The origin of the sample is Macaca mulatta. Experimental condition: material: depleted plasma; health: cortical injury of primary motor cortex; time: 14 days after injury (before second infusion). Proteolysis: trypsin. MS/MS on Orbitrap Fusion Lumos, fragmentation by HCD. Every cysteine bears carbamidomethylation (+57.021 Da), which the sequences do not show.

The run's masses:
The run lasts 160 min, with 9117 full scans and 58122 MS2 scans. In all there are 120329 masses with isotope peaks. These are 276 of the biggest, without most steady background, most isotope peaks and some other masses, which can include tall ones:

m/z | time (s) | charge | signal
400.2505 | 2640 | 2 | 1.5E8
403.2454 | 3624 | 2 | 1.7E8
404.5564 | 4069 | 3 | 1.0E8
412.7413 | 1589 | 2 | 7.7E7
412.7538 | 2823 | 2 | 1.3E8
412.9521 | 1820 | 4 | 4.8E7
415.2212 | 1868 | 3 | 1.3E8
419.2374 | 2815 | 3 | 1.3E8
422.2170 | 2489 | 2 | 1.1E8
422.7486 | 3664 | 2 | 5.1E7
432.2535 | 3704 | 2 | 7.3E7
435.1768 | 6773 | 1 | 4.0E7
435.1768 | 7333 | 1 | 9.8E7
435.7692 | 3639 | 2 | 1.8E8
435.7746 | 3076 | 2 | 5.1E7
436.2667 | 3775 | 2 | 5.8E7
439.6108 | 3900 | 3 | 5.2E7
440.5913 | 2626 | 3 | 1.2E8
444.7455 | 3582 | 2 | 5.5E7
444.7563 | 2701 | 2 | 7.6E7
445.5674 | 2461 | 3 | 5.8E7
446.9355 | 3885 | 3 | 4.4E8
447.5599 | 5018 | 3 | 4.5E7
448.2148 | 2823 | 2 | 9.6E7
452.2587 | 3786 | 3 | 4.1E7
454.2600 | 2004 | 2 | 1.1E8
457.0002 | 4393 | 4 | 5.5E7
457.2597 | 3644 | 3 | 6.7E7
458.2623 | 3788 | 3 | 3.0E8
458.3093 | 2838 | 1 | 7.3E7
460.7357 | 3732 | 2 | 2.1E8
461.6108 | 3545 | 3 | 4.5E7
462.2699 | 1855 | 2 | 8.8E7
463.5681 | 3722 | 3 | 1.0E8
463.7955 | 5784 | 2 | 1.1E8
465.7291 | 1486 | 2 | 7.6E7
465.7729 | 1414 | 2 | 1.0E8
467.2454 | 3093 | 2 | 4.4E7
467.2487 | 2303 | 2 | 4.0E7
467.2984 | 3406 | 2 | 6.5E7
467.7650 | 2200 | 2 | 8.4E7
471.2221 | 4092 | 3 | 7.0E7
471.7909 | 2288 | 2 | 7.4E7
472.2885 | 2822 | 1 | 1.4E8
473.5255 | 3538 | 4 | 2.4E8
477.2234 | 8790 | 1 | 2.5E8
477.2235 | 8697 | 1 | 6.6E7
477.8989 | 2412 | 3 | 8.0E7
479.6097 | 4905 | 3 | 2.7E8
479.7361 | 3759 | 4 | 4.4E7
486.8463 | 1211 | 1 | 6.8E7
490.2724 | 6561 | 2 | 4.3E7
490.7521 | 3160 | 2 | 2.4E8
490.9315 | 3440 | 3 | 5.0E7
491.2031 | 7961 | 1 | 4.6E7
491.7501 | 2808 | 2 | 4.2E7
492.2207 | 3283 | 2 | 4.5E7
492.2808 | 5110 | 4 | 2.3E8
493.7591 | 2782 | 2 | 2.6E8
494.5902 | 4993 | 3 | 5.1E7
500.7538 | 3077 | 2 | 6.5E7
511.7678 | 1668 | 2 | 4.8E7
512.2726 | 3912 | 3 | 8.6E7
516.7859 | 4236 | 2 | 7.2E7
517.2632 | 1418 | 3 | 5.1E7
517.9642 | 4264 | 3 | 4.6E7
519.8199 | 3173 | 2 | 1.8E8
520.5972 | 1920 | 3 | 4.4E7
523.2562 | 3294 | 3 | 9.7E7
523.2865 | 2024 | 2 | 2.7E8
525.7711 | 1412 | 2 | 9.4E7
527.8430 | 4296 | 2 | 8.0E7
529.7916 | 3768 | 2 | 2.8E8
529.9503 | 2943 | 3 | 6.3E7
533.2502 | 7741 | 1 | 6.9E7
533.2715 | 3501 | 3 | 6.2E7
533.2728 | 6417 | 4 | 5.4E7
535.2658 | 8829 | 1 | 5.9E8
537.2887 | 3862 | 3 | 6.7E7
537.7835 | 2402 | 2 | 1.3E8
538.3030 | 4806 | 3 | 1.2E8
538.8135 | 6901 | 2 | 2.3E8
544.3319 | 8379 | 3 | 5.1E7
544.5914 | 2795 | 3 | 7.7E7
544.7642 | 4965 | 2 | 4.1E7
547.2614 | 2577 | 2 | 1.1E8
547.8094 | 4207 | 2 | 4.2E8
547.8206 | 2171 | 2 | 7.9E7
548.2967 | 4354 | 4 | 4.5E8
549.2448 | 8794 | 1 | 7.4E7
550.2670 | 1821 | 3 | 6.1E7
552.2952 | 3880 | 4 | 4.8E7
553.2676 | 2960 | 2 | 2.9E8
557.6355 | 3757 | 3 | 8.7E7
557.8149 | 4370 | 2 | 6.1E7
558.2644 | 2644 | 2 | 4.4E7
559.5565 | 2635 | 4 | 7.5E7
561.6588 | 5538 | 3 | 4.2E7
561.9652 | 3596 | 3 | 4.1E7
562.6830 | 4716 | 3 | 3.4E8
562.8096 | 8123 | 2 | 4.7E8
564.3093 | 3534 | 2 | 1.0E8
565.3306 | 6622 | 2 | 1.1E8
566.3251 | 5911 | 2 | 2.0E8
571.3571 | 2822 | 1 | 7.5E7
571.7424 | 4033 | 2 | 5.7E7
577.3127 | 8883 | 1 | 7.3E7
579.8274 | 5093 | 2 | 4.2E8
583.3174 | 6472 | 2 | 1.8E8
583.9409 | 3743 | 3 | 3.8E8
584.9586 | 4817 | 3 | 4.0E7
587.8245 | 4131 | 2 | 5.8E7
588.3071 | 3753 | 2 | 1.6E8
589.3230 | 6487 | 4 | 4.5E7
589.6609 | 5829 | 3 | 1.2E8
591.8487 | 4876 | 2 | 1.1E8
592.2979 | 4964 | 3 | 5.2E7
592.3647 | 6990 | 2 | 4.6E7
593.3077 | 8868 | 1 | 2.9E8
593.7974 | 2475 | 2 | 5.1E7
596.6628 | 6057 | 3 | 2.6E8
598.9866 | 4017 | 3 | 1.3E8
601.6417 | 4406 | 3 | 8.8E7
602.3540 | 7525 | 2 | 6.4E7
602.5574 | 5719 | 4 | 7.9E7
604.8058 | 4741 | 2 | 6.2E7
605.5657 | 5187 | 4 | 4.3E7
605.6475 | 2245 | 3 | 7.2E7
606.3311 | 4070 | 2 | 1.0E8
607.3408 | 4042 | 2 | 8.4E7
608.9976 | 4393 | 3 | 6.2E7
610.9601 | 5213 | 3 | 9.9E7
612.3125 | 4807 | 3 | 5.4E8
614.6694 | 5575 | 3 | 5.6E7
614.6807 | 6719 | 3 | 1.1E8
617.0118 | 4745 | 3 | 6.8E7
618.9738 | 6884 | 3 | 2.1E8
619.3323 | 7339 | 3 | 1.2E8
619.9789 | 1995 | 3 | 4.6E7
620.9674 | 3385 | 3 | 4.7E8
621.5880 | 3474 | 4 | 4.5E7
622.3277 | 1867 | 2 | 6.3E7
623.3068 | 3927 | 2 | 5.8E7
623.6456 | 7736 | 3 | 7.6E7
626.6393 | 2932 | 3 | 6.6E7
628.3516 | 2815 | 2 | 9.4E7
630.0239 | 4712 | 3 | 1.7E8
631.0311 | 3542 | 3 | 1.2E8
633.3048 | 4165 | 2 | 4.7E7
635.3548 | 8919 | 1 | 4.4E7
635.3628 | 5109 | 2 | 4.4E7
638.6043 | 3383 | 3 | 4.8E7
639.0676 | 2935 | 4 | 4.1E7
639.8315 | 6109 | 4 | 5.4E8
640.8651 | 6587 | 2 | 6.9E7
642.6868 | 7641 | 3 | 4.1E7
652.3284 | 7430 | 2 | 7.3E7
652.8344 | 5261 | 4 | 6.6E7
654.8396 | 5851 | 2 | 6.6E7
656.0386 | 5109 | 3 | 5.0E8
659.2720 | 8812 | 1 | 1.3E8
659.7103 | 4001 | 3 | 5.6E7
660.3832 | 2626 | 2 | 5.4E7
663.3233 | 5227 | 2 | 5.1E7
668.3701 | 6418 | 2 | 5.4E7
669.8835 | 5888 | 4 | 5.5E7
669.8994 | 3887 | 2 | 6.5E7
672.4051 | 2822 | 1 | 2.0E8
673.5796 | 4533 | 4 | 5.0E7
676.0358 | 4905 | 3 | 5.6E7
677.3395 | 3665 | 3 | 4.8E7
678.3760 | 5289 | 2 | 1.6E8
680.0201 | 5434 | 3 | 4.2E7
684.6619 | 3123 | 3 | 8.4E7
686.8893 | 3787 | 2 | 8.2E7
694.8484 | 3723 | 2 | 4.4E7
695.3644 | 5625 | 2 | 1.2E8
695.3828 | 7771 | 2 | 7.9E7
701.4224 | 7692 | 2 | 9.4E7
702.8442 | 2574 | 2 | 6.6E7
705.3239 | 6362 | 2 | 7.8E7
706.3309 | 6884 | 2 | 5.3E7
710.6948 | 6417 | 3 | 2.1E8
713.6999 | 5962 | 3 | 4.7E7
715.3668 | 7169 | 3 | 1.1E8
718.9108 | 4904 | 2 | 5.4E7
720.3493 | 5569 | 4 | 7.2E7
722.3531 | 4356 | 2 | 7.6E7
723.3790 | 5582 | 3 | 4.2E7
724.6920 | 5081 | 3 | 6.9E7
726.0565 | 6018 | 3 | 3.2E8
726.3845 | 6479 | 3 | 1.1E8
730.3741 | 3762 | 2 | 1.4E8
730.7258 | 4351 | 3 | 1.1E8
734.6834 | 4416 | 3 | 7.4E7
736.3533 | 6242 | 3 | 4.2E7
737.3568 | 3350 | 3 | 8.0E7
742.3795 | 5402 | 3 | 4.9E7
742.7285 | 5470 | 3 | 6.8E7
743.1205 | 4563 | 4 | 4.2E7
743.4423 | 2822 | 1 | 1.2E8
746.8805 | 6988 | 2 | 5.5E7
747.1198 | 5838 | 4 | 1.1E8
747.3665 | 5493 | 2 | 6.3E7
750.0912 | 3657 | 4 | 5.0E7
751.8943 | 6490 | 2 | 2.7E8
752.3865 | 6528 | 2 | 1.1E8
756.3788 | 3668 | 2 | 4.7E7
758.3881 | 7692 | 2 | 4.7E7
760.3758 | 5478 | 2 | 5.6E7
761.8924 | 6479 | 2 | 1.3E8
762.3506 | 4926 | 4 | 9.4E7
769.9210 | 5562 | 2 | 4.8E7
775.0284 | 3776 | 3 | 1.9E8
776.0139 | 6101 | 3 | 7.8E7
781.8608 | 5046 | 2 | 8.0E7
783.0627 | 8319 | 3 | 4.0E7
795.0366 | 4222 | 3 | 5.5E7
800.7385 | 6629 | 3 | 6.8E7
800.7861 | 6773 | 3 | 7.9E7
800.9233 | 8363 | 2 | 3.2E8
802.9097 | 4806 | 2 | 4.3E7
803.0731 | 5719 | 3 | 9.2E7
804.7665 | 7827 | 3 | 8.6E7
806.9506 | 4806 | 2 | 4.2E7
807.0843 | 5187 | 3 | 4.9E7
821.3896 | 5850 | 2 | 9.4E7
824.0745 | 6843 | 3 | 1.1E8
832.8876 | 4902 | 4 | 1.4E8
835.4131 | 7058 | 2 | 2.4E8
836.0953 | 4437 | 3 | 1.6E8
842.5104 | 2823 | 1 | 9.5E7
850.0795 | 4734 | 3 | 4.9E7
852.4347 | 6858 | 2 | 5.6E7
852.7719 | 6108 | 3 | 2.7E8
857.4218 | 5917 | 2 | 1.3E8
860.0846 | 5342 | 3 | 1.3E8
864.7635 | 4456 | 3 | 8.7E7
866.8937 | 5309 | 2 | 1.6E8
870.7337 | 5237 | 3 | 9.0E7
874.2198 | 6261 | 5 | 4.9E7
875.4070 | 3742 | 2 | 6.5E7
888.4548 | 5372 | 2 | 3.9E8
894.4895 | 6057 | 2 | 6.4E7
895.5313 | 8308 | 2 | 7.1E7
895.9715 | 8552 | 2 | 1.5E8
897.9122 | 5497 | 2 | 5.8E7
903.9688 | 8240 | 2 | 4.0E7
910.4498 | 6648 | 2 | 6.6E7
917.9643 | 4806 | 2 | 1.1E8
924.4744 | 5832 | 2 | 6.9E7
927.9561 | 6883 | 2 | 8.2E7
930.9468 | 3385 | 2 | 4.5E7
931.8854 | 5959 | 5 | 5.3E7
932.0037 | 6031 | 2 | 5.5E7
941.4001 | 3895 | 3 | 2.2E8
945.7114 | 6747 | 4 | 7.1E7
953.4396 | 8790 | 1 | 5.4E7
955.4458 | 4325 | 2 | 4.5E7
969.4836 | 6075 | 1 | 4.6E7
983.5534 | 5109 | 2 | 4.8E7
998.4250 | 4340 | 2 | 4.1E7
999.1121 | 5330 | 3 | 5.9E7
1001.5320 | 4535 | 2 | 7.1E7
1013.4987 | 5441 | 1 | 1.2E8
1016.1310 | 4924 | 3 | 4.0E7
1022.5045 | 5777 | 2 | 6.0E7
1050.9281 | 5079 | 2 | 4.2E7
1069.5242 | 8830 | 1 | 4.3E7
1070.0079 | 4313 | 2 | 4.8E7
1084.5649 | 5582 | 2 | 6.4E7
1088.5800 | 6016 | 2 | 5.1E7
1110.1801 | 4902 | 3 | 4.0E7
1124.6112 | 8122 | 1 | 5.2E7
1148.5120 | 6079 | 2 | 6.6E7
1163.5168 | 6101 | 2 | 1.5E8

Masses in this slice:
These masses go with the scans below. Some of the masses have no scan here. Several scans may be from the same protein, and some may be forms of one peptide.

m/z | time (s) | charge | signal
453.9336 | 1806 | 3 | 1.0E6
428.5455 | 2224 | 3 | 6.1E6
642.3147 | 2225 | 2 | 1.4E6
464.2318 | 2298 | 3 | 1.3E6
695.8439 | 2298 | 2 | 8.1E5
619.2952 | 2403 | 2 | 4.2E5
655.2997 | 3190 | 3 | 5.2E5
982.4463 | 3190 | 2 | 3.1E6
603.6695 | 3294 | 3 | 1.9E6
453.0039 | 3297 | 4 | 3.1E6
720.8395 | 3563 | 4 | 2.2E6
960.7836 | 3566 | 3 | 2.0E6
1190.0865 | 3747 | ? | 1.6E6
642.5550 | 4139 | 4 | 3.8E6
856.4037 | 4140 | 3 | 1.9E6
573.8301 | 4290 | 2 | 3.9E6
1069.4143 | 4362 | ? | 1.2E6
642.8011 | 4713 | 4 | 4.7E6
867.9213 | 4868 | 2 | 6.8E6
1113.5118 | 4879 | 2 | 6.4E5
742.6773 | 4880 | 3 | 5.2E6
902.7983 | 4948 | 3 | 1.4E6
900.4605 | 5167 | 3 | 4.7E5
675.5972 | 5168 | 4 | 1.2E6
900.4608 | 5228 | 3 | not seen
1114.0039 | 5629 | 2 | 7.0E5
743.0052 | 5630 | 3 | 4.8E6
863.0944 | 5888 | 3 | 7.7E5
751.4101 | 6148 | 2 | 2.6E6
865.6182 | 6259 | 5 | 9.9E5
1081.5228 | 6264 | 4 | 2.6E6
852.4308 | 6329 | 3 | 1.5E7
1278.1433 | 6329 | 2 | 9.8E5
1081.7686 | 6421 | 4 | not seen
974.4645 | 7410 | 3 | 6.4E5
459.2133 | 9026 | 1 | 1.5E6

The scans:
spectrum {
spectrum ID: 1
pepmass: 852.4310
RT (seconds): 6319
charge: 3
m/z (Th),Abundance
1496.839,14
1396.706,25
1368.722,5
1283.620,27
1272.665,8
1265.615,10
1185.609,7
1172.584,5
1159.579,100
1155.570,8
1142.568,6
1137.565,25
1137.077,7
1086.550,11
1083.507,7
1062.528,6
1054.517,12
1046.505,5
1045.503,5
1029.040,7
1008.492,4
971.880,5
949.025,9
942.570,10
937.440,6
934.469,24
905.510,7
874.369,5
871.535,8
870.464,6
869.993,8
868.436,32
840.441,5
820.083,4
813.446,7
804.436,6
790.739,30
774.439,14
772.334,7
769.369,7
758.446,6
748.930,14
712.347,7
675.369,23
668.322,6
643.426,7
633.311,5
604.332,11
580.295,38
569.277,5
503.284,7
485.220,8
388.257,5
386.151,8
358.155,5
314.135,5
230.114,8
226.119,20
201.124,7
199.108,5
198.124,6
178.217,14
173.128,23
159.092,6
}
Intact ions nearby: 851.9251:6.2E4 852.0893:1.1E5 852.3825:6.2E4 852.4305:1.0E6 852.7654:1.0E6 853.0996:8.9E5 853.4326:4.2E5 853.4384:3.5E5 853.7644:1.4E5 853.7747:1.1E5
Annotated peaks: y3 +QLK at 388.257, y4 +D at 503.284, y5 +T at 604.332, y6 +A at 675.369, y7 +V at 774.439, y8 +C at 934.469, y9 +Q at 1062.528, y10 +P at 1159.579, y10 2+ at 580.295, y11 +L at 1272.665, b2 +SI at 201.124, b6 at 712.347, b7 +G at 769.369, b8 +V at 868.436, b9 +W at 1054.517, b10 +T at 1155.570, b11 +Q at 1283.620, b12 +L at 1396.706, y9-NH3 at 1045.503, b10-H2O 2+ at 569.277, b11-H2O at 1265.615, b11-H2O 2+ at 633.311, a2 at 173.128, a8 at 840.441, a12 at 1368.722, internal PQ-CO at 198.124, internal PQ at 226.119, internal TQ at 230.114, internal PQC at 386.151, internal PQCV at 485.220, W immonium at 159.092, y9-NH3 isotope at 1046.505
Peptide call: SITCIHGVWTQLPQCVATDQLK (confidence 99%)

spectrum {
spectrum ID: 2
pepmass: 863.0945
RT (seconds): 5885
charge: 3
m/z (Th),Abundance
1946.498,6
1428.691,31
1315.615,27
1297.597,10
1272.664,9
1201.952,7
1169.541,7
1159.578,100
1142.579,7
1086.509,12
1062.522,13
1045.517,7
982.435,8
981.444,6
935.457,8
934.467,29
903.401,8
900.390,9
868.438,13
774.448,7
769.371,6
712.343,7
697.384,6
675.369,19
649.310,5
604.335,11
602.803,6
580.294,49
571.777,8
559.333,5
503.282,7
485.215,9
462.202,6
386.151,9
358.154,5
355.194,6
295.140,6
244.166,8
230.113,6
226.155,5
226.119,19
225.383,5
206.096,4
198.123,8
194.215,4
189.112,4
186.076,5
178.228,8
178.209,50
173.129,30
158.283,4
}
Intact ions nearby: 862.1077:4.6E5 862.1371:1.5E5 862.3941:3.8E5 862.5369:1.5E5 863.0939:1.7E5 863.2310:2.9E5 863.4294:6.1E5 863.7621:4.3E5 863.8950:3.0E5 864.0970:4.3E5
Against scan 1, this peptide measures about 31.99 Da heavier. Shared peaks include that scan's y5, y6, y7, y8, y9, y10, y10 2+ and y11. Moved by the same mass: that scan's b9 to 1086.509, b11 to 1315.615, b12 to 1428.691.
Annotated peaks: y4 at 503.282, y5 +T at 604.335, y6 +A at 675.369, y7 +V at 774.448, y8 +C at 934.467, y9 +Q at 1062.522, y10 +P at 1159.578, y10 2+ at 580.294, y11 +L at 1272.664, b4 at 462.202, b6 +IH at 712.343, b7 +G at 769.371, b8 +V at 868.438, b9 +W(+31.99) at 1086.509, b11 +TQ at 1315.615, b12 +L at 1428.691, y10-NH3 2+ at 571.777, b10-H2O at 1169.541, b11-H2O at 1297.597, b11-H2O 2+ at 649.310, a2 at 173.129, internal PQ-CO at 198.123, internal PQ at 226.119, internal TQ at 230.113, internal PQC at 386.151, internal PQCV at 485.215
Peptide call: SITCIHGVW(+31.99)TQLPQCVATDQLK (confidence 90%)

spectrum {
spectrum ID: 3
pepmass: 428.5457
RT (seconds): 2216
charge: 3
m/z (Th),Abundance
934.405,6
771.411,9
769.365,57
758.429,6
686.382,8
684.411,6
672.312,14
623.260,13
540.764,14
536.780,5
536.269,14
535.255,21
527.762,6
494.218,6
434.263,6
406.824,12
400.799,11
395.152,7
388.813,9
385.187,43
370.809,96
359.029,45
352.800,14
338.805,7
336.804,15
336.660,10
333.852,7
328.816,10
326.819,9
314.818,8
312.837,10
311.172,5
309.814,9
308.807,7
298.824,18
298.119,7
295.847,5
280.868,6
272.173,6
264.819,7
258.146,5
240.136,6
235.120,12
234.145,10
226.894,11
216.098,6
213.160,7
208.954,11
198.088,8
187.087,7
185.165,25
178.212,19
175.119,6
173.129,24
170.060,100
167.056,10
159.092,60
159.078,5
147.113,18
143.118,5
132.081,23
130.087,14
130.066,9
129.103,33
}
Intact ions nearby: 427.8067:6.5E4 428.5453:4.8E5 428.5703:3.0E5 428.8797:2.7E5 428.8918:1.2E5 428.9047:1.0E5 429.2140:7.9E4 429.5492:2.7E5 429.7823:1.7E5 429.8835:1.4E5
Annotated peaks: y1 +K at 147.113, y4 +CVE at 535.255, y5 +H at 672.312, y5 2+ at 336.660, y6 +P at 769.365, y6 2+ at 385.187, y1-H2O at 129.103, y1-NH3 at 130.087, y2-H2O at 258.146, y2-NH3 2+ at 130.066, y9-NH3 2+ at 540.764, b2-NH3 at 298.119, internal PHC at 395.152, internal PHCV at 494.218, internal PHCVE at 623.260, W immonium at 159.092
Peptide call: WQSIPHCVEK (confidence 90%)

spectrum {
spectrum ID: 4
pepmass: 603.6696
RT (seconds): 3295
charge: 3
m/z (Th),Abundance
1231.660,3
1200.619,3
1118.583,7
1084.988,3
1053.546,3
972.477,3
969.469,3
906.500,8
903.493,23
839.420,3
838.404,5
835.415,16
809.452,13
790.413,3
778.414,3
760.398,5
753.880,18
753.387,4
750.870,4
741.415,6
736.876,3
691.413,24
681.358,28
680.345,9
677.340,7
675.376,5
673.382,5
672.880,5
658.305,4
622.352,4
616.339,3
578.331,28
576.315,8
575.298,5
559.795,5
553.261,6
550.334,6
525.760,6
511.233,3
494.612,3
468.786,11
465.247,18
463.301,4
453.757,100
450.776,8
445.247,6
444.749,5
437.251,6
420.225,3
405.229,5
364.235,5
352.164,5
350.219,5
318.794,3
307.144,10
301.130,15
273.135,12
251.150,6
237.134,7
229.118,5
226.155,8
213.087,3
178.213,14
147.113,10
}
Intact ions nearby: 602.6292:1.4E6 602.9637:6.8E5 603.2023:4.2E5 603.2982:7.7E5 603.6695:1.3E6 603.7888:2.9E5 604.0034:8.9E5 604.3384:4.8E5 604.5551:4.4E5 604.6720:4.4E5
Annotated peaks: y1 +K at 147.113, y4 +DQY at 553.261, y5 +K at 681.358, y6 +K at 809.452, y6 2+ at 405.229, y7 +P at 906.500, y7 2+ at 453.757, y9 +PD at 1118.583, y9 2+ at 559.795, y10 +L at 1231.660, y10 2+ at 616.339, y11 2+ +L at 672.880, y12 2+ +H at 741.415, y12 3+ at 494.612, b2 +ID at 229.118, b4 +VH at 465.247, b5 +L at 578.331, b6 +L at 691.413, b8 +PD at 903.493, y3-H2O at 420.225, y7-H2O 2+ at 444.749, y7-NH3 2+ at 445.247, a4 at 437.251, a5 at 550.334, internal PD at 213.087, internal PK at 226.155, internal VH at 237.134, internal HL at 251.150, internal VHL at 350.219, internal DVH at 352.164, internal HLL at 364.235, internal VHLL at 463.301, internal PKKDQY at 760.398, y11 2+ isotope at 673.382
Peptide call: IDVHLLPDPKKDQYK (confidence 99%)

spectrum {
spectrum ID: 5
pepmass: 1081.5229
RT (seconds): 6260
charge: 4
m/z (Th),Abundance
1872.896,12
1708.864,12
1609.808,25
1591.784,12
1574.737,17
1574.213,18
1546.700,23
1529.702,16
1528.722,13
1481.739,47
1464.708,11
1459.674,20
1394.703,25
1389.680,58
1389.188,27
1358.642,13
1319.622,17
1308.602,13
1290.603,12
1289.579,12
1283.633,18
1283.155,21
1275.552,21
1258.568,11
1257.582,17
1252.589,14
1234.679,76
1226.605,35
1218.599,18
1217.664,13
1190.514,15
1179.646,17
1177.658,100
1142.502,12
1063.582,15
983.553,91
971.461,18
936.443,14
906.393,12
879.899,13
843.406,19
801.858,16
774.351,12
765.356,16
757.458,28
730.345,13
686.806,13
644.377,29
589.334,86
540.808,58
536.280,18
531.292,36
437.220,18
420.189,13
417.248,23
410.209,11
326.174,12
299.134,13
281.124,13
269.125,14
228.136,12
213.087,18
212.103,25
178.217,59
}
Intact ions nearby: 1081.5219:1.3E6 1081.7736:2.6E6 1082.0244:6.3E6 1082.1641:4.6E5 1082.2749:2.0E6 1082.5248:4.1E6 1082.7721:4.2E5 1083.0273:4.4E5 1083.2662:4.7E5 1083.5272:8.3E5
Annotated peaks: y4 at 417.248, y5 +N at 531.292, y6 +L at 644.377, y7 +L at 757.458, y9 +PE at 983.553, y10 2+ +P at 540.808, y11 +P at 1177.658, y11 2+ at 589.334, y12 +G at 1234.679, y13 +C at 1394.703, y14 +S at 1481.739, y15 +Q at 1609.808, y16 +V at 1708.864, y22 2+ at 1226.605, y23 2+ +L at 1283.155, y25 2+ +PD at 1389.188, y37 3+ at 1389.680, b10 at 1142.502, b11 +F at 1289.579, b13 +GL at 1459.674, b13 2+ at 730.345, b14 +S at 1546.700, b16 2+ +PD at 879.899, b17 2+ +L at 936.443, y10-NH3 at 1063.582, y12-NH3 at 1217.664, y14-NH3 at 1464.708, y15-H2O at 1591.784, b5-H2O at 437.220, b6-H2O at 536.280, b14-H2O at 1528.722, b14-NH3 at 1529.702, b14-NH3 2+ at 765.356, internal PN at 212.103, internal PD at 213.087, internal VQ at 228.136, internal GPN at 269.125, internal PNS-H2O at 281.124, internal PNS at 299.134, internal PDL at 326.174
Peptide call: VGPNSVQCYHFGLSPDLPTCKEQVQSCGPPPELLNGNVK (confidence 99%)

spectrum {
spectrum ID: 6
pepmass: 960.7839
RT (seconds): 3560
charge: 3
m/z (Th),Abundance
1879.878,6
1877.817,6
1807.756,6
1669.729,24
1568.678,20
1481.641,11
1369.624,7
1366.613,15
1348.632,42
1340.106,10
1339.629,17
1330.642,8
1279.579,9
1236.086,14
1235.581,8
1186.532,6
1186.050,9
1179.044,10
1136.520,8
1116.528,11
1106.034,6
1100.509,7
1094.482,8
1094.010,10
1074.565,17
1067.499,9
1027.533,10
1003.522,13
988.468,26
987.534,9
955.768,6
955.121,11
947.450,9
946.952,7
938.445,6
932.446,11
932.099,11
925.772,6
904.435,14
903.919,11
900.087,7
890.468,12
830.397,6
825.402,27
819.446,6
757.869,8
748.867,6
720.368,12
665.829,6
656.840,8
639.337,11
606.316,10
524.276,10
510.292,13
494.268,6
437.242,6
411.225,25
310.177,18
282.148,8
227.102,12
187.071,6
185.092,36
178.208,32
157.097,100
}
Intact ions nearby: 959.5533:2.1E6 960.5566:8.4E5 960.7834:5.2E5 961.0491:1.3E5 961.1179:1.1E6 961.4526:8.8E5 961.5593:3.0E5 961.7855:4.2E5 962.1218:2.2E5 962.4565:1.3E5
Annotated peaks: y2 +YK at 310.177, y3 +T at 411.225, y4 +V at 510.292, y5 +E at 639.337, y7 +GE at 825.402, y8 +Y at 988.468, y9 +Q at 1116.528, y10 +Y at 1279.579, y11 +S at 1366.613, y12 +D at 1481.641, y13 +S at 1568.678, y14 +T at 1669.729, y16 +AH at 1877.817, y21 2+ at 1179.044, y24 2+ +PEI at 1348.632, b2 +SP at 185.092, b3 +P at 282.148, b5 +EI at 524.276, b10 at 1003.522, b11 +A at 1074.565, b12 2+ +H at 606.316, b13 2+ +T at 656.840, b15 2+ +SD at 757.869, b18 2+ +SYQ at 946.952, b22 2+ at 1186.050, b23 2+ +V at 1235.581, y24-H2O 2+ at 1339.629, y24-NH3 2+ at 1340.106, b15-H2O 2+ at 748.867, b18-NH3 2+ at 938.445, a2 at 157.097, prec-NH3 3+ at 955.121, internal GE at 187.071, internal PE at 227.102, internal PPEI at 437.242, b18 2+ isotope at 947.450, b23 2+ isotope at 1236.086
Peptide call: SPPEISHGVVAHTSDSYQYGEEVTYK (confidence 99%)

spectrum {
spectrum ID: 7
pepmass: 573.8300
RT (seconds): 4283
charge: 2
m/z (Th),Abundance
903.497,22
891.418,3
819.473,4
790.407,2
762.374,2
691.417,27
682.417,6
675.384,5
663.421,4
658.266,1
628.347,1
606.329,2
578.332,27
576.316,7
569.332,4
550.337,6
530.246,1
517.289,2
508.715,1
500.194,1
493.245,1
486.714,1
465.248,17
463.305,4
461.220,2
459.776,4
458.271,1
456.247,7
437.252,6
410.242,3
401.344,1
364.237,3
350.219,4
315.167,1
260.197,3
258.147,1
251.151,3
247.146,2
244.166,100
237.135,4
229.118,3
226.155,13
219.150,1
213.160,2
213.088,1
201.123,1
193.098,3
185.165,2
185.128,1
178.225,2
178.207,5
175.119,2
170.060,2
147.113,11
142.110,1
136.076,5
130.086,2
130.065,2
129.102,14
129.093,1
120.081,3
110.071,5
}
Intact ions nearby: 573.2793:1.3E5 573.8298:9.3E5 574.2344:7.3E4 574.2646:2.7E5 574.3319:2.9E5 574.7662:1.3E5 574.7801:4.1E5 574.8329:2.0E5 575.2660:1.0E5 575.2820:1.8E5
Compared with scan 4, this peptide measures about 662.34 Da lighter. Shared peaks include that scan's b2, b4, b5, b6, b8 and y1. Moved by the same mass, divided by the ion's charge: that scan's y7 to 244.166 (y2 here), y9 to 456.247 (y4 here), y10 to 569.332 (y5 here), y12 2+ to 410.242 (y7 2+ here).
Annotated peaks: y1 +K at 147.113, y2 +P at 244.166, y4 +PD at 456.247, y5 +L at 569.332, y6 +L at 682.417, y7 +H at 819.473, y7 2+ at 410.242, y8 2+ +V at 459.776, y9 2+ +D at 517.289, b2 +ID at 229.118, b4 +VH at 465.248, b5 +L at 578.332, b6 +L at 691.417, b8 +PD at 903.497, y1-H2O at 129.102, y1-NH3 at 130.086, y2-H2O at 226.155, a2 at 201.123, a4 at 437.252, a5 at 550.337, a6 at 663.421, internal PD at 213.088, internal VH at 237.135, internal HL at 251.151, internal VHL at 350.219, internal HLL at 364.237, internal VHLL at 463.305, H immonium at 110.071
Peptide call: IDVHLLPDPK (confidence 99%)

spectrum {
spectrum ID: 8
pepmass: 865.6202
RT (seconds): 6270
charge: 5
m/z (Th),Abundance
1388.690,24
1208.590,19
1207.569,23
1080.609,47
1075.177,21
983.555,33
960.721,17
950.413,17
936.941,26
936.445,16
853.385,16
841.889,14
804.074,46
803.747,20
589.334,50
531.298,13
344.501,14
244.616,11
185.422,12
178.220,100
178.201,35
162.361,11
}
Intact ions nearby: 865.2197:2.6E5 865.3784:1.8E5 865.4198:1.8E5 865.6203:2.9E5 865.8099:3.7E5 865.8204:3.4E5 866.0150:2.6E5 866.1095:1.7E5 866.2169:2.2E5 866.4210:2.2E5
Annotated peaks: y9 at 983.555, y10 +P at 1080.609, y11 2+ +P at 589.334, b17 2+ at 936.445, b17 2+ isotope at 936.941
Peptide call: VGPNSVQCYHFGLSPDLPTCKEQVQSCGPPPELLNGNVK isolated at M+1 (confidence 60%); else anything else (confidence 40%)

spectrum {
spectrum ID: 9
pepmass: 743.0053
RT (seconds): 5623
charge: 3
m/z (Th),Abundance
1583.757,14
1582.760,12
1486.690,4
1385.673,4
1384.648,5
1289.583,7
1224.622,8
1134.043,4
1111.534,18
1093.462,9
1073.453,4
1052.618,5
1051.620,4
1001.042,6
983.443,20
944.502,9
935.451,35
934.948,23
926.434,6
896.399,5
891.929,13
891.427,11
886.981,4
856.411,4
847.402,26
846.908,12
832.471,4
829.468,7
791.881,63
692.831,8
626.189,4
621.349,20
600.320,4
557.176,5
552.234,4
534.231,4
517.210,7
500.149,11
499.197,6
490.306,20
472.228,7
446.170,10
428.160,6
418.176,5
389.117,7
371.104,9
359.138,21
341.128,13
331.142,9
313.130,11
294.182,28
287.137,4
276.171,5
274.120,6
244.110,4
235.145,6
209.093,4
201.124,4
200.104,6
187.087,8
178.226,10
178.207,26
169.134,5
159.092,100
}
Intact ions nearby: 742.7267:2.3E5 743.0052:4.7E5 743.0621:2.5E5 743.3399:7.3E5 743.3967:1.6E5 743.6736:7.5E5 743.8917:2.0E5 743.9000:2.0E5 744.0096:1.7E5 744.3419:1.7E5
Annotated peaks: y2 +FK at 294.182, y4 +PV at 490.306, y5 +M at 621.349, y7 +CD at 896.399, y8 +S at 983.443, y9 +K at 1111.534, y10 +I at 1224.622, y11 +C at 1384.648, y11 2+ at 692.831, y13 +PT at 1582.760, y13 2+ at 791.881, y15 2+ +AQ at 891.427, y16 2+ +S at 934.948, b3 +N(+0.98)GW at 359.138, b4 +S at 446.170, b5 +A at 517.210, y2-H2O at 276.171, y14-H2O 2+ at 846.908, y14-NH3 2+ at 847.402, y16-NH3 2+ at 926.434, b3-H2O at 341.128, b4-H2O at 428.160, b5-H2O at 499.197, a3 at 331.142, a4 at 418.176, internal AQ at 200.104, internal GW at 244.110, internal WS at 274.120, internal SAQ at 287.137, internal PTCI at 472.228, internal PTCIK at 600.320, W immonium at 159.092, y15 2+ isotope at 891.929, y16 2+ isotope at 935.451, y13 isotope at 1583.757
Peptide call: N(+0.98)GWSAQPTCIKSCDMPVFK (confidence 98%)

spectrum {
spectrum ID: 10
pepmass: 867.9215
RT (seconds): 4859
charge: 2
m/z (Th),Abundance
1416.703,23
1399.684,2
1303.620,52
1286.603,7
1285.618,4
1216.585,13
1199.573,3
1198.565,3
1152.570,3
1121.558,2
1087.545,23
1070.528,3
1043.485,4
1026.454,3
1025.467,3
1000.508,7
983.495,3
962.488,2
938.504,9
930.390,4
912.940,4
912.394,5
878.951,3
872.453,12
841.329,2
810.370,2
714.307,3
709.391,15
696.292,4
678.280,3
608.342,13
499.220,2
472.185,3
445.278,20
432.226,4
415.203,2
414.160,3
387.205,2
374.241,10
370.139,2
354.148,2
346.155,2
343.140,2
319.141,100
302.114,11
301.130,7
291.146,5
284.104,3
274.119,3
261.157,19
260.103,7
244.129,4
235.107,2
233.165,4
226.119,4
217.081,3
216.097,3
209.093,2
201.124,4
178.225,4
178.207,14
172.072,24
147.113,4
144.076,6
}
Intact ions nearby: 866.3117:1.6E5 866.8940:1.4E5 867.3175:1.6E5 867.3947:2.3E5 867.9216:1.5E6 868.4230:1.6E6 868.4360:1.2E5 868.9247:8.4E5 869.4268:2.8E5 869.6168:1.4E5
Annotated peaks: y1 +K at 147.113, y2 +N at 261.157, y3 +L at 374.241, y4 +A at 445.278, y5 +Y at 608.342, y6 +T at 709.391, y7 +Y at 872.453, y8 +Q at 1000.508, y9 +S at 1087.545, y10 +E at 1216.585, y11 +S at 1303.620, y12 +I at 1416.703, b2 +NG at 172.072, b3 +F at 319.141, b4 +I at 432.226, b9 at 1026.454, y2-NH3 at 244.129, y11-H2O at 1285.618, y11-NH3 at 1286.603, y12-NH3 at 1399.684, b3-H2O at 301.130, b3-NH3 at 302.114, b4-NH3 at 415.203, a2 at 144.076, a3 at 291.146, internal IS at 201.124, internal SQ at 216.097, internal SE at 217.081, internal YA at 235.107, internal YTYA at 499.220
Peptide call: NGFISESQYTYALNK (confidence 99%)

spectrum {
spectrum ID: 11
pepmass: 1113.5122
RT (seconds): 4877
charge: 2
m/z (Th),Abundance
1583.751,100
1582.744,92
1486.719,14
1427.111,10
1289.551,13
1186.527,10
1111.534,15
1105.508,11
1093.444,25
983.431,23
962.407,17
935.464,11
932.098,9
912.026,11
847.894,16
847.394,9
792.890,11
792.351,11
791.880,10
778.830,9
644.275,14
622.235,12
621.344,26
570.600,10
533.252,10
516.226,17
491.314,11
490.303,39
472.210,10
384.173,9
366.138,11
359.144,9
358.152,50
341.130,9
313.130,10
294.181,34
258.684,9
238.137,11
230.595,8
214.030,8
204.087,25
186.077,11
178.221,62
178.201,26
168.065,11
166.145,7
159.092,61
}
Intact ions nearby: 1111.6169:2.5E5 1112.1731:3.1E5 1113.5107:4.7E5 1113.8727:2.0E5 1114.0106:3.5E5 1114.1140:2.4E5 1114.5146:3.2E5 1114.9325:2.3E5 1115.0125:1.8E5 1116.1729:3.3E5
Relative to scan 9, this peptide measures about 0.98 Da lighter. The peaks in common include that scan's y2, y4, y5, y8, y9, y13 and y13 2+. Shifted by that mass: that scan's b3 to 358.152, b5 to 516.226.
Annotated peaks: y2 +FK at 294.181, y4 +PV at 490.303, y5 +M at 621.344, y8 +SCD at 983.431, y9 +K at 1111.534, y13 at 1582.744, y13 2+ at 791.880, b3 +NGW at 358.152, b5 +SA at 516.226, b6 +Q at 644.275, y14-NH3 2+ at 847.394, b3-NH3 at 341.130, W immonium at 159.092, y14-NH3 2+ isotope at 847.894, y13 isotope at 1583.751
Peptide call: NGWSAQPTCIKSCDMPVFK (confidence 90%)

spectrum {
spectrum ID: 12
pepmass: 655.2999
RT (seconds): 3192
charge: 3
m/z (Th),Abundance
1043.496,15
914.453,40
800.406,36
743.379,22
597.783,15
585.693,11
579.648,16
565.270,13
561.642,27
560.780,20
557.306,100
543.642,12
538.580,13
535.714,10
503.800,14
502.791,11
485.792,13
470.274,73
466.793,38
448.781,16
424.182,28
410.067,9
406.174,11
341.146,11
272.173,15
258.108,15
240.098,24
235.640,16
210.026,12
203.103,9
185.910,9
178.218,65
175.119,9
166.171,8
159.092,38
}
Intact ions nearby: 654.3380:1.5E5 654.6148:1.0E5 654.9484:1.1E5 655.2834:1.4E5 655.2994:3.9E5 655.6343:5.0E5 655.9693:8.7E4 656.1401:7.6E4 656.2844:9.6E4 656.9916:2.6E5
Annotated peaks: y1 +R at 175.119, y2 +P at 272.173, y4 +PT at 470.274, y4 2+ at 235.640, y5 +S at 557.306, y6 +W at 743.379, y7 +G at 800.406, y8 +N at 914.453, y9 +E at 1043.496, b2 +EQ at 258.108, b2-H2O at 240.098, b3-H2O at 341.146, internal TT at 203.103, W immonium at 159.092
Peptide call: EQTTVTCTENGWSPTPR (confidence 99%)

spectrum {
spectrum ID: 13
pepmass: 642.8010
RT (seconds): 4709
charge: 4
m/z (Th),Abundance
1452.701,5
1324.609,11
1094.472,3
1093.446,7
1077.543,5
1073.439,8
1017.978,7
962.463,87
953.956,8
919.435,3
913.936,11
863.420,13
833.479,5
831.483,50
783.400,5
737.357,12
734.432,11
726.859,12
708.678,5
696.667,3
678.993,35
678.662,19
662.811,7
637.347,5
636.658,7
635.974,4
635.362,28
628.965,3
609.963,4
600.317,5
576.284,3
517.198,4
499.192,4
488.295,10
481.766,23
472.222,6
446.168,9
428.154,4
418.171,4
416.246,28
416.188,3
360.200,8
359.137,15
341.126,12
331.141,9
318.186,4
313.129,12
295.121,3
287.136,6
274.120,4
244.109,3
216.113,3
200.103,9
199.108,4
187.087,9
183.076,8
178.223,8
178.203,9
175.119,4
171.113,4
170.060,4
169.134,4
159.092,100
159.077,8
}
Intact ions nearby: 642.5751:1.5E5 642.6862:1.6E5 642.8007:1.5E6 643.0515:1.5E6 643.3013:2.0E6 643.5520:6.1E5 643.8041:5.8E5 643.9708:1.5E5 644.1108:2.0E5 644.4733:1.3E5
Compared with scan 9, the neutral mass is about 341.18 Da heavier. Shared peaks include scan 9's b3 and b4. Shifted by that mass, divided by the ion's charge: that scan's y2 to 635.362 (y5 here), y4 to 831.483 (y7 here), y8 to 1324.609 (y11 here), y9 to 1452.701 (y12 here), y11 2+ to 863.420 (y14 2+ here).
Annotated peaks: y1 +R at 175.119, y3 +NA at 360.200, y4 +K at 488.295, y5 +F at 635.362, y5 2+ at 318.186, y6 +V at 734.432, y7 +P at 831.483, y7 2+ at 416.246, y8 2+ +M at 481.766, y9 +D at 1077.543, y11 +SC at 1324.609, y11 2+ at 662.811, y12 +K at 1452.701, y12 2+ at 726.859, y13 2+ +I at 783.400, y14 2+ +C at 863.420, y15 2+ +T at 913.936, y16 2+ +P at 962.463, y19 3+ +SAQ at 737.357, b3 +N(+0.98)GW at 359.137, b4 +S at 446.168, y16-NH3 2+ at 953.956, y17-NH3 2+ at 1017.978, b3-H2O at 341.126, b4-H2O at 428.154, b5-H2O at 499.192, a3 at 331.141, a4 at 418.171, internal SA at 159.077, internal PT-CO at 171.113, internal PT at 199.108, internal AQ at 200.103, internal GW-CO at 216.113, internal GW at 244.109, internal WS at 274.120, internal SAQ at 287.136, internal PTCI at 472.222, internal PTCIK at 600.317, W immonium at 159.092
Peptide call: N(+0.98)GWSAQPTCIKSCDMPVFKNAR (confidence 98%)

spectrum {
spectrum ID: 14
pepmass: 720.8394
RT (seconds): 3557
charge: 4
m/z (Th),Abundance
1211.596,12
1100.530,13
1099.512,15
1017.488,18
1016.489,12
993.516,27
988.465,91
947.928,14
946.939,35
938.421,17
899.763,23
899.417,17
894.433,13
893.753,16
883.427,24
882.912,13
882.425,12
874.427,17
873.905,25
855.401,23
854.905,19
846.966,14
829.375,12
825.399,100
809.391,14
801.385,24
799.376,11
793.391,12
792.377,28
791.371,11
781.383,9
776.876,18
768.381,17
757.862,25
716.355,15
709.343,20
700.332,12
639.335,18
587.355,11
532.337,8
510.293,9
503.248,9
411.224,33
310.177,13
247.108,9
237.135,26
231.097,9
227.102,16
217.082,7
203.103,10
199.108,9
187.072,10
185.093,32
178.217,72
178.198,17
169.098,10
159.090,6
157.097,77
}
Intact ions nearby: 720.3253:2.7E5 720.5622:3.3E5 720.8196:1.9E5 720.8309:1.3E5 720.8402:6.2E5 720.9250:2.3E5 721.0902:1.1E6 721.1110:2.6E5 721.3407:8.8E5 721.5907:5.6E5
Same neutral mass as scan 6, at another charge and at about the same time. The peaks in common include scan 6's b15 2+, b18 2+, y2, y3, y4, y5, y7 and y8.
Annotated peaks: y2 +YK at 310.177, y3 +T at 411.224, y4 +V at 510.293, y5 +E at 639.335, y6 +E at 768.381, y7 +G at 825.399, y8 +Y at 988.465, y24 3+ at 899.417, b2 +SP at 185.093, b15 2+ at 757.862, b16 2+ +S at 801.385, b17 2+ +Y at 882.912, b18 2+ +Q at 946.939, b16-H2O 2+ at 792.377, b17-H2O 2+ at 873.905, b18-NH3 2+ at 938.421, a2 at 157.097, internal GE at 187.072, internal PE-CO at 199.108, internal PE at 227.102
Peptide call: SPPEISHGVVAHTSDSYQYGEEVTYK (confidence 90%)

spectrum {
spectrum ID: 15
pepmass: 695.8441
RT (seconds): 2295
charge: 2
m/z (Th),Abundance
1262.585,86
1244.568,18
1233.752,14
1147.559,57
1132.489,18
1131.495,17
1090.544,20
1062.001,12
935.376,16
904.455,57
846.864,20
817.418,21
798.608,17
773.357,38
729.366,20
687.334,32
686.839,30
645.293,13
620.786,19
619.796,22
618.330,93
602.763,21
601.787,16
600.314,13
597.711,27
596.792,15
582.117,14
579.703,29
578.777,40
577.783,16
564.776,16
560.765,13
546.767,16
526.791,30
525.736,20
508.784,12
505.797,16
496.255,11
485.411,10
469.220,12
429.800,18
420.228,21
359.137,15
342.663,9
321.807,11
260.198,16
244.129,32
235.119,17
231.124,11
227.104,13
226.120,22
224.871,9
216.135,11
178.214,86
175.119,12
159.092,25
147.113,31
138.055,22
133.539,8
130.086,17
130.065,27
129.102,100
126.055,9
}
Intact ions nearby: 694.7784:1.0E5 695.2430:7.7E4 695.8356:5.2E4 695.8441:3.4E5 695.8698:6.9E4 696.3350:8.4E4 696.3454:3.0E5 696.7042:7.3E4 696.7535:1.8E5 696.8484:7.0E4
Annotated peaks: y1 +K at 147.113, y2 +I at 260.198, y3 +C at 420.228, y5 +PT at 618.330, y7 +AQ at 817.418, y8 +S at 904.455, y9 +W at 1090.544, y10 +G at 1147.559, y11 +N(+0.98) at 1262.585, b2 +KN(+0.98) at 244.129, b6 at 645.293, b7 +Q at 773.357, b10 +PTC at 1131.495, b11 +I at 1244.568, y1-H2O at 129.102, y1-NH3 at 130.086, y5-H2O at 600.314, y6-NH3 at 729.366, b2-H2O at 226.120, b2-NH3 at 227.104, b4-H2O at 469.220, a2 at 216.135, prec-H2O 2+ at 686.839, prec-NH3 2+ at 687.334, internal N(+0.98)GW at 359.137, W immonium at 159.092, b10 isotope at 1132.489
Peptide call: KN(+0.98)GWSAQPTCIK (confidence 99%)

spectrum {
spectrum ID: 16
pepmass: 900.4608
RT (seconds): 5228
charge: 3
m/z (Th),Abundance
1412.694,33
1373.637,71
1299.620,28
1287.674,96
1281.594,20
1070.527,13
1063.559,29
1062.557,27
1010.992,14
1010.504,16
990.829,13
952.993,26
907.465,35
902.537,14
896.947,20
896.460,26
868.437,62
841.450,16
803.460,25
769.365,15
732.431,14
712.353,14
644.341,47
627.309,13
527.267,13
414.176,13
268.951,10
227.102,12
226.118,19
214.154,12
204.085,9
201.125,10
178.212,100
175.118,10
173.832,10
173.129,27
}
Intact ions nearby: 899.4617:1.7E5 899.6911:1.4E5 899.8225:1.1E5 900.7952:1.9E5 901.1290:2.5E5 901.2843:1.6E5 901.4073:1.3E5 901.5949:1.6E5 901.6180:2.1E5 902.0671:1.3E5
Against scan 1, this peptide measures about 144.09 Da heavier. The peaks in common include scan 1's b2, b6, b7 and b8.
Annotated peaks: y6 at 732.431, y7 +A at 803.460, y8 +V at 902.537, y9 +C at 1062.557, y11 +PQ at 1287.674, y11 2+ at 644.341, b2 +SI at 201.125, b6 at 712.353, b7 +G at 769.365, b8 +V at 868.437, b9 +W(+15.99) at 1070.527, b11 +TQ at 1299.620, b12 +L at 1412.694, y15-H2O 2+ at 907.465, b11-H2O at 1281.594, a2 at 173.129, internal PQ at 226.118, y9 isotope at 1063.559
Peptide call: SITCIHGVW(+15.99)TQLPQCVATDQLKK (confidence 90%)

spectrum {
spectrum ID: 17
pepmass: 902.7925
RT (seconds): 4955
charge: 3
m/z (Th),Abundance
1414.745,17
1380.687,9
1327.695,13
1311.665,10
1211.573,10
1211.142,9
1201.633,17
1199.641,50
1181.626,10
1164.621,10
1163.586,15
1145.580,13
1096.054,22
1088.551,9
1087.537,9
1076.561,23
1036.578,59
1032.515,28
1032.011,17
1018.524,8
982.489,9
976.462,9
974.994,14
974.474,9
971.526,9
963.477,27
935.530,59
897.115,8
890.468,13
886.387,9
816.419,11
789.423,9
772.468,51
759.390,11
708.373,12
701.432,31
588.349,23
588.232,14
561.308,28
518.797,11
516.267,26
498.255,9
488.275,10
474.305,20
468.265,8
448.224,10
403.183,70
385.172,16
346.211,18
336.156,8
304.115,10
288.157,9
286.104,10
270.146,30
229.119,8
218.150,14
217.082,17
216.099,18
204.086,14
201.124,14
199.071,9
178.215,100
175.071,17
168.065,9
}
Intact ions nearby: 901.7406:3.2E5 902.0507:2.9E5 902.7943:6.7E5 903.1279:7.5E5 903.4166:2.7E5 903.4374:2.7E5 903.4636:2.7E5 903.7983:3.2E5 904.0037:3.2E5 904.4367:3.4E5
Annotated peaks: y2 +AK at 218.150, y3 +Q at 346.211, y4 +K at 474.305, y5 +N at 588.349, y6 +L at 701.432, y7 +A at 772.468, y8 +Y at 935.530, y8 2+ at 468.265, y9 +T at 1036.578, y9 2+ at 518.797, y10 +Y at 1199.641, y11 +Q at 1327.695, y12 +S at 1414.745, y18 2+ at 1032.011, y19 2+ +K at 1096.054, b2 +SS at 175.071, b3 +I at 288.157, b4 +D at 403.183, b5 +I at 516.267, b7 +KN(+0.98) at 759.390, b8 +G at 816.419, b9 +F at 963.477, b10 +I at 1076.561, b11 +S at 1163.586, y2-NH3 at 201.124, y10-H2O at 1181.626, y19-NH3 2+ at 1087.537, b3-H2O at 270.146, b4-H2O at 385.172, b5-H2O at 498.255, b11-H2O at 1145.580, a5 at 488.275, prec-NH3 3+ at 897.115, internal SE-H2O at 199.071, internal SQ at 216.099, internal SE at 217.082, internal ID at 229.119, internal SES-H2O at 286.104, internal SES at 304.115, internal TYA at 336.156, y18 2+ isotope at 1032.515
Peptide call: SSIDIKN(+0.98)GFISESQYTYALNKQAK (confidence 98%)

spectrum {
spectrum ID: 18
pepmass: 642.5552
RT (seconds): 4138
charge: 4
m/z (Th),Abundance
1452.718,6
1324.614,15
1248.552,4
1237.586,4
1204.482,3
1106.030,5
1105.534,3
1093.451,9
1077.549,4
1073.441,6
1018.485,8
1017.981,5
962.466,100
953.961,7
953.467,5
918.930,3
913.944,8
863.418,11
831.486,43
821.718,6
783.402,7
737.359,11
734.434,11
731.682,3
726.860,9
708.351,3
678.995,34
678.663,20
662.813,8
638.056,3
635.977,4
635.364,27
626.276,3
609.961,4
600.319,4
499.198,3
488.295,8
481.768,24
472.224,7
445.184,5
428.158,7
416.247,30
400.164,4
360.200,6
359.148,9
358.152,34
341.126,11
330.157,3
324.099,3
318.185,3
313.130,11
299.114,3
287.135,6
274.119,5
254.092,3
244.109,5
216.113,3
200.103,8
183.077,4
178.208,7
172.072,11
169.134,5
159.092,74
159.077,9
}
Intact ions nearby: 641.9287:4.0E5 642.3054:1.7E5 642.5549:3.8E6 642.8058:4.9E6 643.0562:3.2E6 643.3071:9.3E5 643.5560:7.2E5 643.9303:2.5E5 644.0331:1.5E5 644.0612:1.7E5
Relative to scan 13, the neutral mass is about 0.98 Da lighter. The peaks in common include that scan's y11 2+, y12, y12 2+, y13 2+, y14 2+, y15 2+, y16 2+ and y19 3+. Moved by the same mass: scan 13's b3 to 358.152, b4 to 445.184.
Annotated peaks: y3 +NAR at 360.200, y4 +K at 488.295, y5 +F at 635.364, y5 2+ at 318.185, y6 +V at 734.434, y7 +P at 831.486, y7 2+ at 416.247, y8 2+ +M at 481.768, y9 +D at 1077.549, y10 +C at 1237.586, y11 +S at 1324.614, y11 2+ at 662.813, y12 +K at 1452.718, y12 2+ at 726.860, y13 2+ +I at 783.402, y14 2+ +C at 863.418, y15 2+ +T at 913.944, y16 2+ +P at 962.466, y18 3+ +AQ at 708.351, y19 2+ +S at 1105.534, y19 3+ at 737.359, b2 +NG at 172.072, b3 +W at 358.152, b4 +S at 445.184, y16-H2O 2+ at 953.467, y16-NH3 2+ at 953.961, y17-NH3 2+ at 1017.981, b3-NH3 at 341.126, b4-NH3 at 428.158, b5-NH3 at 499.198, b6-H2O at 626.276, a3 at 330.157, prec-H2O 4+ at 638.056, internal SA at 159.077, internal AQ at 200.103, internal GW-CO at 216.113, internal GW at 244.109, internal WS at 274.119, internal SAQ at 287.135, internal PTCI at 472.224, internal PTCIK at 600.319, W immonium at 159.092, y17-NH3 2+ isotope at 1018.485, y19 2+ isotope at 1106.030
Peptide call: NGWSAQPTCIKSCDMPVFKNAR (confidence 99%)

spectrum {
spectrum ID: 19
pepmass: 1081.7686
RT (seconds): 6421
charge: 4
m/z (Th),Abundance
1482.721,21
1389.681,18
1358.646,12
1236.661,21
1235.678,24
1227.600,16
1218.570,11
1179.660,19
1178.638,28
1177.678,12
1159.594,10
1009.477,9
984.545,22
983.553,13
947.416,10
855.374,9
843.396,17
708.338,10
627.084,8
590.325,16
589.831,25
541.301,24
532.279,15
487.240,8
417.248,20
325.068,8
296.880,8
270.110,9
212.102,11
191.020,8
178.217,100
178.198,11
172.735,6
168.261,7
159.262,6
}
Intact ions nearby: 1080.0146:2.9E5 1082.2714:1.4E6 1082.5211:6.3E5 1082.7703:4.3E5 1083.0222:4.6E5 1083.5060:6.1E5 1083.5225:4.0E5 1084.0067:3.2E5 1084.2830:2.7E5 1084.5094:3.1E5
Relative to scan 5, this peptide measures about 0.98 Da heavier. Shared peaks include that scan's y4. Shifted by that mass, divided by the ion's charge: that scan's y5 to 532.279, y9 to 984.545, y10 2+ to 541.301, y11 to 1178.638, y11 2+ to 589.831.
Annotated peaks: y4 at 417.248, y5 +N(+0.98) at 532.279, y9 at 984.545, y10 2+ +P at 541.301, y11 +P at 1178.638, y11 2+ at 589.831, y12 +G at 1235.678, y14 +SC at 1482.721, y25 2+ at 1389.681, y22-NH3 2+ at 1218.570
Peptide call: VGPNSVQCYHFGLSPDLPTCKEQVQSCGPPPELLN(+0.98)GNVK (confidence 60%); else anything else (confidence 40%)

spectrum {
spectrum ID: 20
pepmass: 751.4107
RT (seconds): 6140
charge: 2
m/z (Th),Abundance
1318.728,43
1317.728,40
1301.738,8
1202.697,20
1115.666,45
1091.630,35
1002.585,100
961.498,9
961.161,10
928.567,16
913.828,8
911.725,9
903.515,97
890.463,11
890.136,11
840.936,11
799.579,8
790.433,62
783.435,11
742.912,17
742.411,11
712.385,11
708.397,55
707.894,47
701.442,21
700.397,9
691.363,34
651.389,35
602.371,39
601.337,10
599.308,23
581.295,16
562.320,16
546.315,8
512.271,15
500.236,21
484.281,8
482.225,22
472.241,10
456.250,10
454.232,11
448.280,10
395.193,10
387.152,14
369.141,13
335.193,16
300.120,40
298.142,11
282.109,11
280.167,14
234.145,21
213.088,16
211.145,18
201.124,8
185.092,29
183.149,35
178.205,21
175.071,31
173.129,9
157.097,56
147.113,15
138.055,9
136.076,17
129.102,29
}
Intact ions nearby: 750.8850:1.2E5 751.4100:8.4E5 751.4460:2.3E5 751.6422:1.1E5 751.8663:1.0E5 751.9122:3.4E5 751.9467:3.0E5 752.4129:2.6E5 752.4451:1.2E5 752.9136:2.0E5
Annotated peaks: y1 +K at 147.113, y2 +S at 234.145, y3 +T at 335.193, y4 +L at 448.280, y5 +N at 562.320, y6 +E at 691.363, y7 +V at 790.433, y8 +I at 903.515, y9 +V at 1002.585, y10 +I at 1115.666, y11 +S at 1202.697, y12 +N(+0.98) at 1317.728, y13 2+ +P at 707.894, b2 +SP at 185.092, b3 +N(+0.98) at 300.120, b4 +S at 387.152, b5 +I at 500.236, b6 +V at 599.308, b7 +I at 712.385, y1-H2O at 129.102, b3-H2O at 282.109, b4-H2O at 369.141, b5-H2O at 482.225, b6-H2O at 581.295, a2 at 157.097, a5 at 472.241, prec-H2O 2+ at 742.411, internal SI-CO at 173.129, internal SI at 201.124, internal PN(+0.98) at 213.088, internal PN(+0.98)SIV at 512.271, y13 2+ isotope at 708.397, prec-H2O 2+ isotope at 742.912, y12 isotope at 1318.728
Peptide call: SPN(+0.98)SIVIVENLTSK (confidence 99%)

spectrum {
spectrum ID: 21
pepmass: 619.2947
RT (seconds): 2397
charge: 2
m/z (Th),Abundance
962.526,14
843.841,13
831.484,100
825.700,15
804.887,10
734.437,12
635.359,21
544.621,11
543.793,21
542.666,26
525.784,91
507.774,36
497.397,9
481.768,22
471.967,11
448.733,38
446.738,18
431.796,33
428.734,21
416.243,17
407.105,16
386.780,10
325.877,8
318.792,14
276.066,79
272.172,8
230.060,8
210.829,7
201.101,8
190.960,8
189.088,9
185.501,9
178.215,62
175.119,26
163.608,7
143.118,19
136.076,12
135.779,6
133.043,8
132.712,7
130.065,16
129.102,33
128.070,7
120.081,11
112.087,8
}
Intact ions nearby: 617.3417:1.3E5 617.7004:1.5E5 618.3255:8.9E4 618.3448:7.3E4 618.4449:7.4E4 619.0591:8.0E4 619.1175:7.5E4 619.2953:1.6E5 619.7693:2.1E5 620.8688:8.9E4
Relative to scan 18, the neutral mass is about 1329.62 Da lighter. The peaks in common include that scan's y5, y6, y7, y7 2+ and y8 2+.
Annotated peaks: y1 +R at 175.119, y5 at 635.359, y6 +V at 734.437, y7 +P at 831.484, y7 2+ at 416.243, y8 +M at 962.526, y8 2+ at 481.768, b2 +CD at 276.066, b3 +M at 407.105, a1 at 133.043, R-NH3 immonium at 112.087, F immonium at 120.081
Peptide call: CDMPVFKNAR (confidence 99%)

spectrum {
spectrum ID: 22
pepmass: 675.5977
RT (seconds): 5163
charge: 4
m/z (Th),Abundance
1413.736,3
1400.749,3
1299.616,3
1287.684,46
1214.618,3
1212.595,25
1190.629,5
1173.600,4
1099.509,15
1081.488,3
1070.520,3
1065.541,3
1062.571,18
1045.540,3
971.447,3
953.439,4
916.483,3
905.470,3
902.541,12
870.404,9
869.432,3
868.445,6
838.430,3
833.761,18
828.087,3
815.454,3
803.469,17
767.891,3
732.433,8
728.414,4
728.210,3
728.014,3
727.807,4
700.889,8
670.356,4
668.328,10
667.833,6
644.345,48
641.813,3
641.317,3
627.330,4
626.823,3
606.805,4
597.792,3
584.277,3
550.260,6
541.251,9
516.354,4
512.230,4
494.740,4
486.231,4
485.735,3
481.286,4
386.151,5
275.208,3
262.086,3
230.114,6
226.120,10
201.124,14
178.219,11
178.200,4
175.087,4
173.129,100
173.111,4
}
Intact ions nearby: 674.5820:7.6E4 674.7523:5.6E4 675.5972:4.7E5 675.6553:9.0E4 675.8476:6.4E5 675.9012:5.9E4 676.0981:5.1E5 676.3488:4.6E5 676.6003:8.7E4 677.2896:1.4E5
The same neutral mass as scan 16, at another charge. Recurring here: that scan's b9, b11, y6, y7, y8, y9, y11 and y11 2+.
Annotated peaks: y2 +KK at 275.208, y4 +QL at 516.354, y6 +TD at 732.433, y7 +A at 803.469, y8 +V at 902.541, y9 +C at 1062.571, y10 +Q at 1190.629, y11 +P at 1287.684, y11 2+ at 644.345, y12 2+ +L at 700.889, y15 2+ +W(+15.99)TQ at 916.483, y21 3+ at 833.761, b2 +SI at 201.124, b8 at 868.445, b9 +W(+15.99) at 1070.520, b11 +TQ at 1299.616, y9-NH3 at 1045.540, y10-NH3 at 1173.600, b11-H2O 2+ at 641.317, a2 at 173.129, internal PQ at 226.120, internal TQ at 230.114, internal TC at 262.086, internal PQC at 386.151, internal TCIH at 512.230, b11-H2O 2+ isotope at 641.813
Peptide call: SITCIHGVW(+15.99)TQLPQCVATDQLKK (confidence 90%)

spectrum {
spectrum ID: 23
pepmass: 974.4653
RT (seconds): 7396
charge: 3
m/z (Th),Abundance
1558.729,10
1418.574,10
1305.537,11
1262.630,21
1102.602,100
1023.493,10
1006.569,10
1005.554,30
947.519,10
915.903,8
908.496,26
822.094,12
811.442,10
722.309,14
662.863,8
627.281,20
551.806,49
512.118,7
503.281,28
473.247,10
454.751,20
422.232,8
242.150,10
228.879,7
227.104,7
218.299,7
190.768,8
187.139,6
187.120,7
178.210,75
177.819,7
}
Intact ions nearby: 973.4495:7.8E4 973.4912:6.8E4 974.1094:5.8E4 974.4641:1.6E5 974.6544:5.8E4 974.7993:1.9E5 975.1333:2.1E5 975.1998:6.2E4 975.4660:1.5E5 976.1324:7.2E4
Annotated peaks: y4 at 473.247, y7 +PQI at 811.442, y8 +P at 908.496, y8 2+ at 454.751, y9 +P at 1005.554, y9 2+ at 503.281, y10 +P at 1102.602, y10 2+ at 551.806, y11 +C at 1262.630, b5 at 627.281, b11 at 1305.537, internal PE at 227.104, internal QI at 242.150
Peptide call: WDPEVTCSMAQIQLCPPPPQIPNSR (confidence 90%)

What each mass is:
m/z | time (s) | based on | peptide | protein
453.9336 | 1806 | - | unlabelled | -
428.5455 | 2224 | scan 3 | WQSIPHCVEK | CFH
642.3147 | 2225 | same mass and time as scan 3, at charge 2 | WQSIPHCVEK | CFH
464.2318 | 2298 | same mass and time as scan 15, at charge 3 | KN(+0.98)GWSAQPTCIK | CFH
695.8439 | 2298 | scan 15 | KN(+0.98)GWSAQPTCIK | CFH
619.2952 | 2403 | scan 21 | CDMPVFKNAR | CFH
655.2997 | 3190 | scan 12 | EQTTVTCTENGWSPTPR | CFH
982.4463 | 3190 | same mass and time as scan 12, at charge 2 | EQTTVTCTENGWSPTPR | CFH
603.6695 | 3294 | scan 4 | IDVHLLPDPKKDQYK | CFH
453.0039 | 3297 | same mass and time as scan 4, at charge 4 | IDVHLLPDPKKDQYK | CFH
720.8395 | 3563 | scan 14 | SPPEISHGVVAHTSDSYQYGEEVTYK | CFH
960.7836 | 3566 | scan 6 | SPPEISHGVVAHTSDSYQYGEEVTYK | CFH
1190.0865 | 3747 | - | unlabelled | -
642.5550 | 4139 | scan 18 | NGWSAQPTCIKSCDMPVFKNAR | CFH
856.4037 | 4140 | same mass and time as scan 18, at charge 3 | NGWSAQPTCIKSCDMPVFKNAR | CFH
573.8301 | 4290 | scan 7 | IDVHLLPDPK | CFH
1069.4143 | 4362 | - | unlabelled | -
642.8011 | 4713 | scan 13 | N(+0.98)GWSAQPTCIKSCDMPVFKNAR | CFH
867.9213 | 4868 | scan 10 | NGFISESQYTYALNK | CFH
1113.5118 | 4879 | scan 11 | NGWSAQPTCIKSCDMPVFK | CFH
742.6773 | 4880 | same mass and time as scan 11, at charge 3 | NGWSAQPTCIKSCDMPVFK | CFH
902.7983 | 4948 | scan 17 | SSIDIKN(+0.98)GFISESQYTYALNKQAK | CFH
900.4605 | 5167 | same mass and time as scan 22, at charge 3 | SITCIHGVW(+15.99)TQLPQCVATDQLKK | CFH
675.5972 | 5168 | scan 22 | SITCIHGVW(+15.99)TQLPQCVATDQLKK | CFH
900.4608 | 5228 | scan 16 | SITCIHGVW(+15.99)TQLPQCVATDQLKK | CFH
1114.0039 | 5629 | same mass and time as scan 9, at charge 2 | N(+0.98)GWSAQPTCIKSCDMPVFK | CFH
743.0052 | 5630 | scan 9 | N(+0.98)GWSAQPTCIKSCDMPVFK | CFH
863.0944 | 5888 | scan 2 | SITCIHGVW(+31.99)TQLPQCVATDQLK | CFH
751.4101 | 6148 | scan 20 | SPN(+0.98)SIVIVENLTSK | CFH
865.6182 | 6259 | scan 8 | VGPNSVQCYHFGLSPDLPTCKEQVQSCGPPPELLNGNVK isolated at M+1 (uncertain) | CFH, if the peptide is right
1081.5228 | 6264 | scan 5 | VGPNSVQCYHFGLSPDLPTCKEQVQSCGPPPELLNGNVK | CFH
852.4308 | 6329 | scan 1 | SITCIHGVWTQLPQCVATDQLK | CFH
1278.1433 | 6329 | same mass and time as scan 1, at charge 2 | SITCIHGVWTQLPQCVATDQLK | CFH
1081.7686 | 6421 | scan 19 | VGPNSVQCYHFGLSPDLPTCKEQVQSCGPPPELLN(+0.98)GNVK (uncertain) | CFH, if the peptide is right
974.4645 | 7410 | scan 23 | WDPEVTCSMAQIQLCPPPPQIPNSR | CFH
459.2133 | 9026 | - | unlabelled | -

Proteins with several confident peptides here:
- Scans 1, 2, 3, 4, 5, 6, 7, 9, 10, 11, 12, 13, 14, 15, 16, 17, 18, 20, 21, 22 and 23: 16 peptides of Complement factor H (CFH, H9H3P6). These scans cover residues 425-441, 451-474, 496-518, 574-588, 604-642, 730-752, 755-768, 797-821, 858-867 and 933-958 of its 1235 residues. Scans 8 and 19 may belong here too.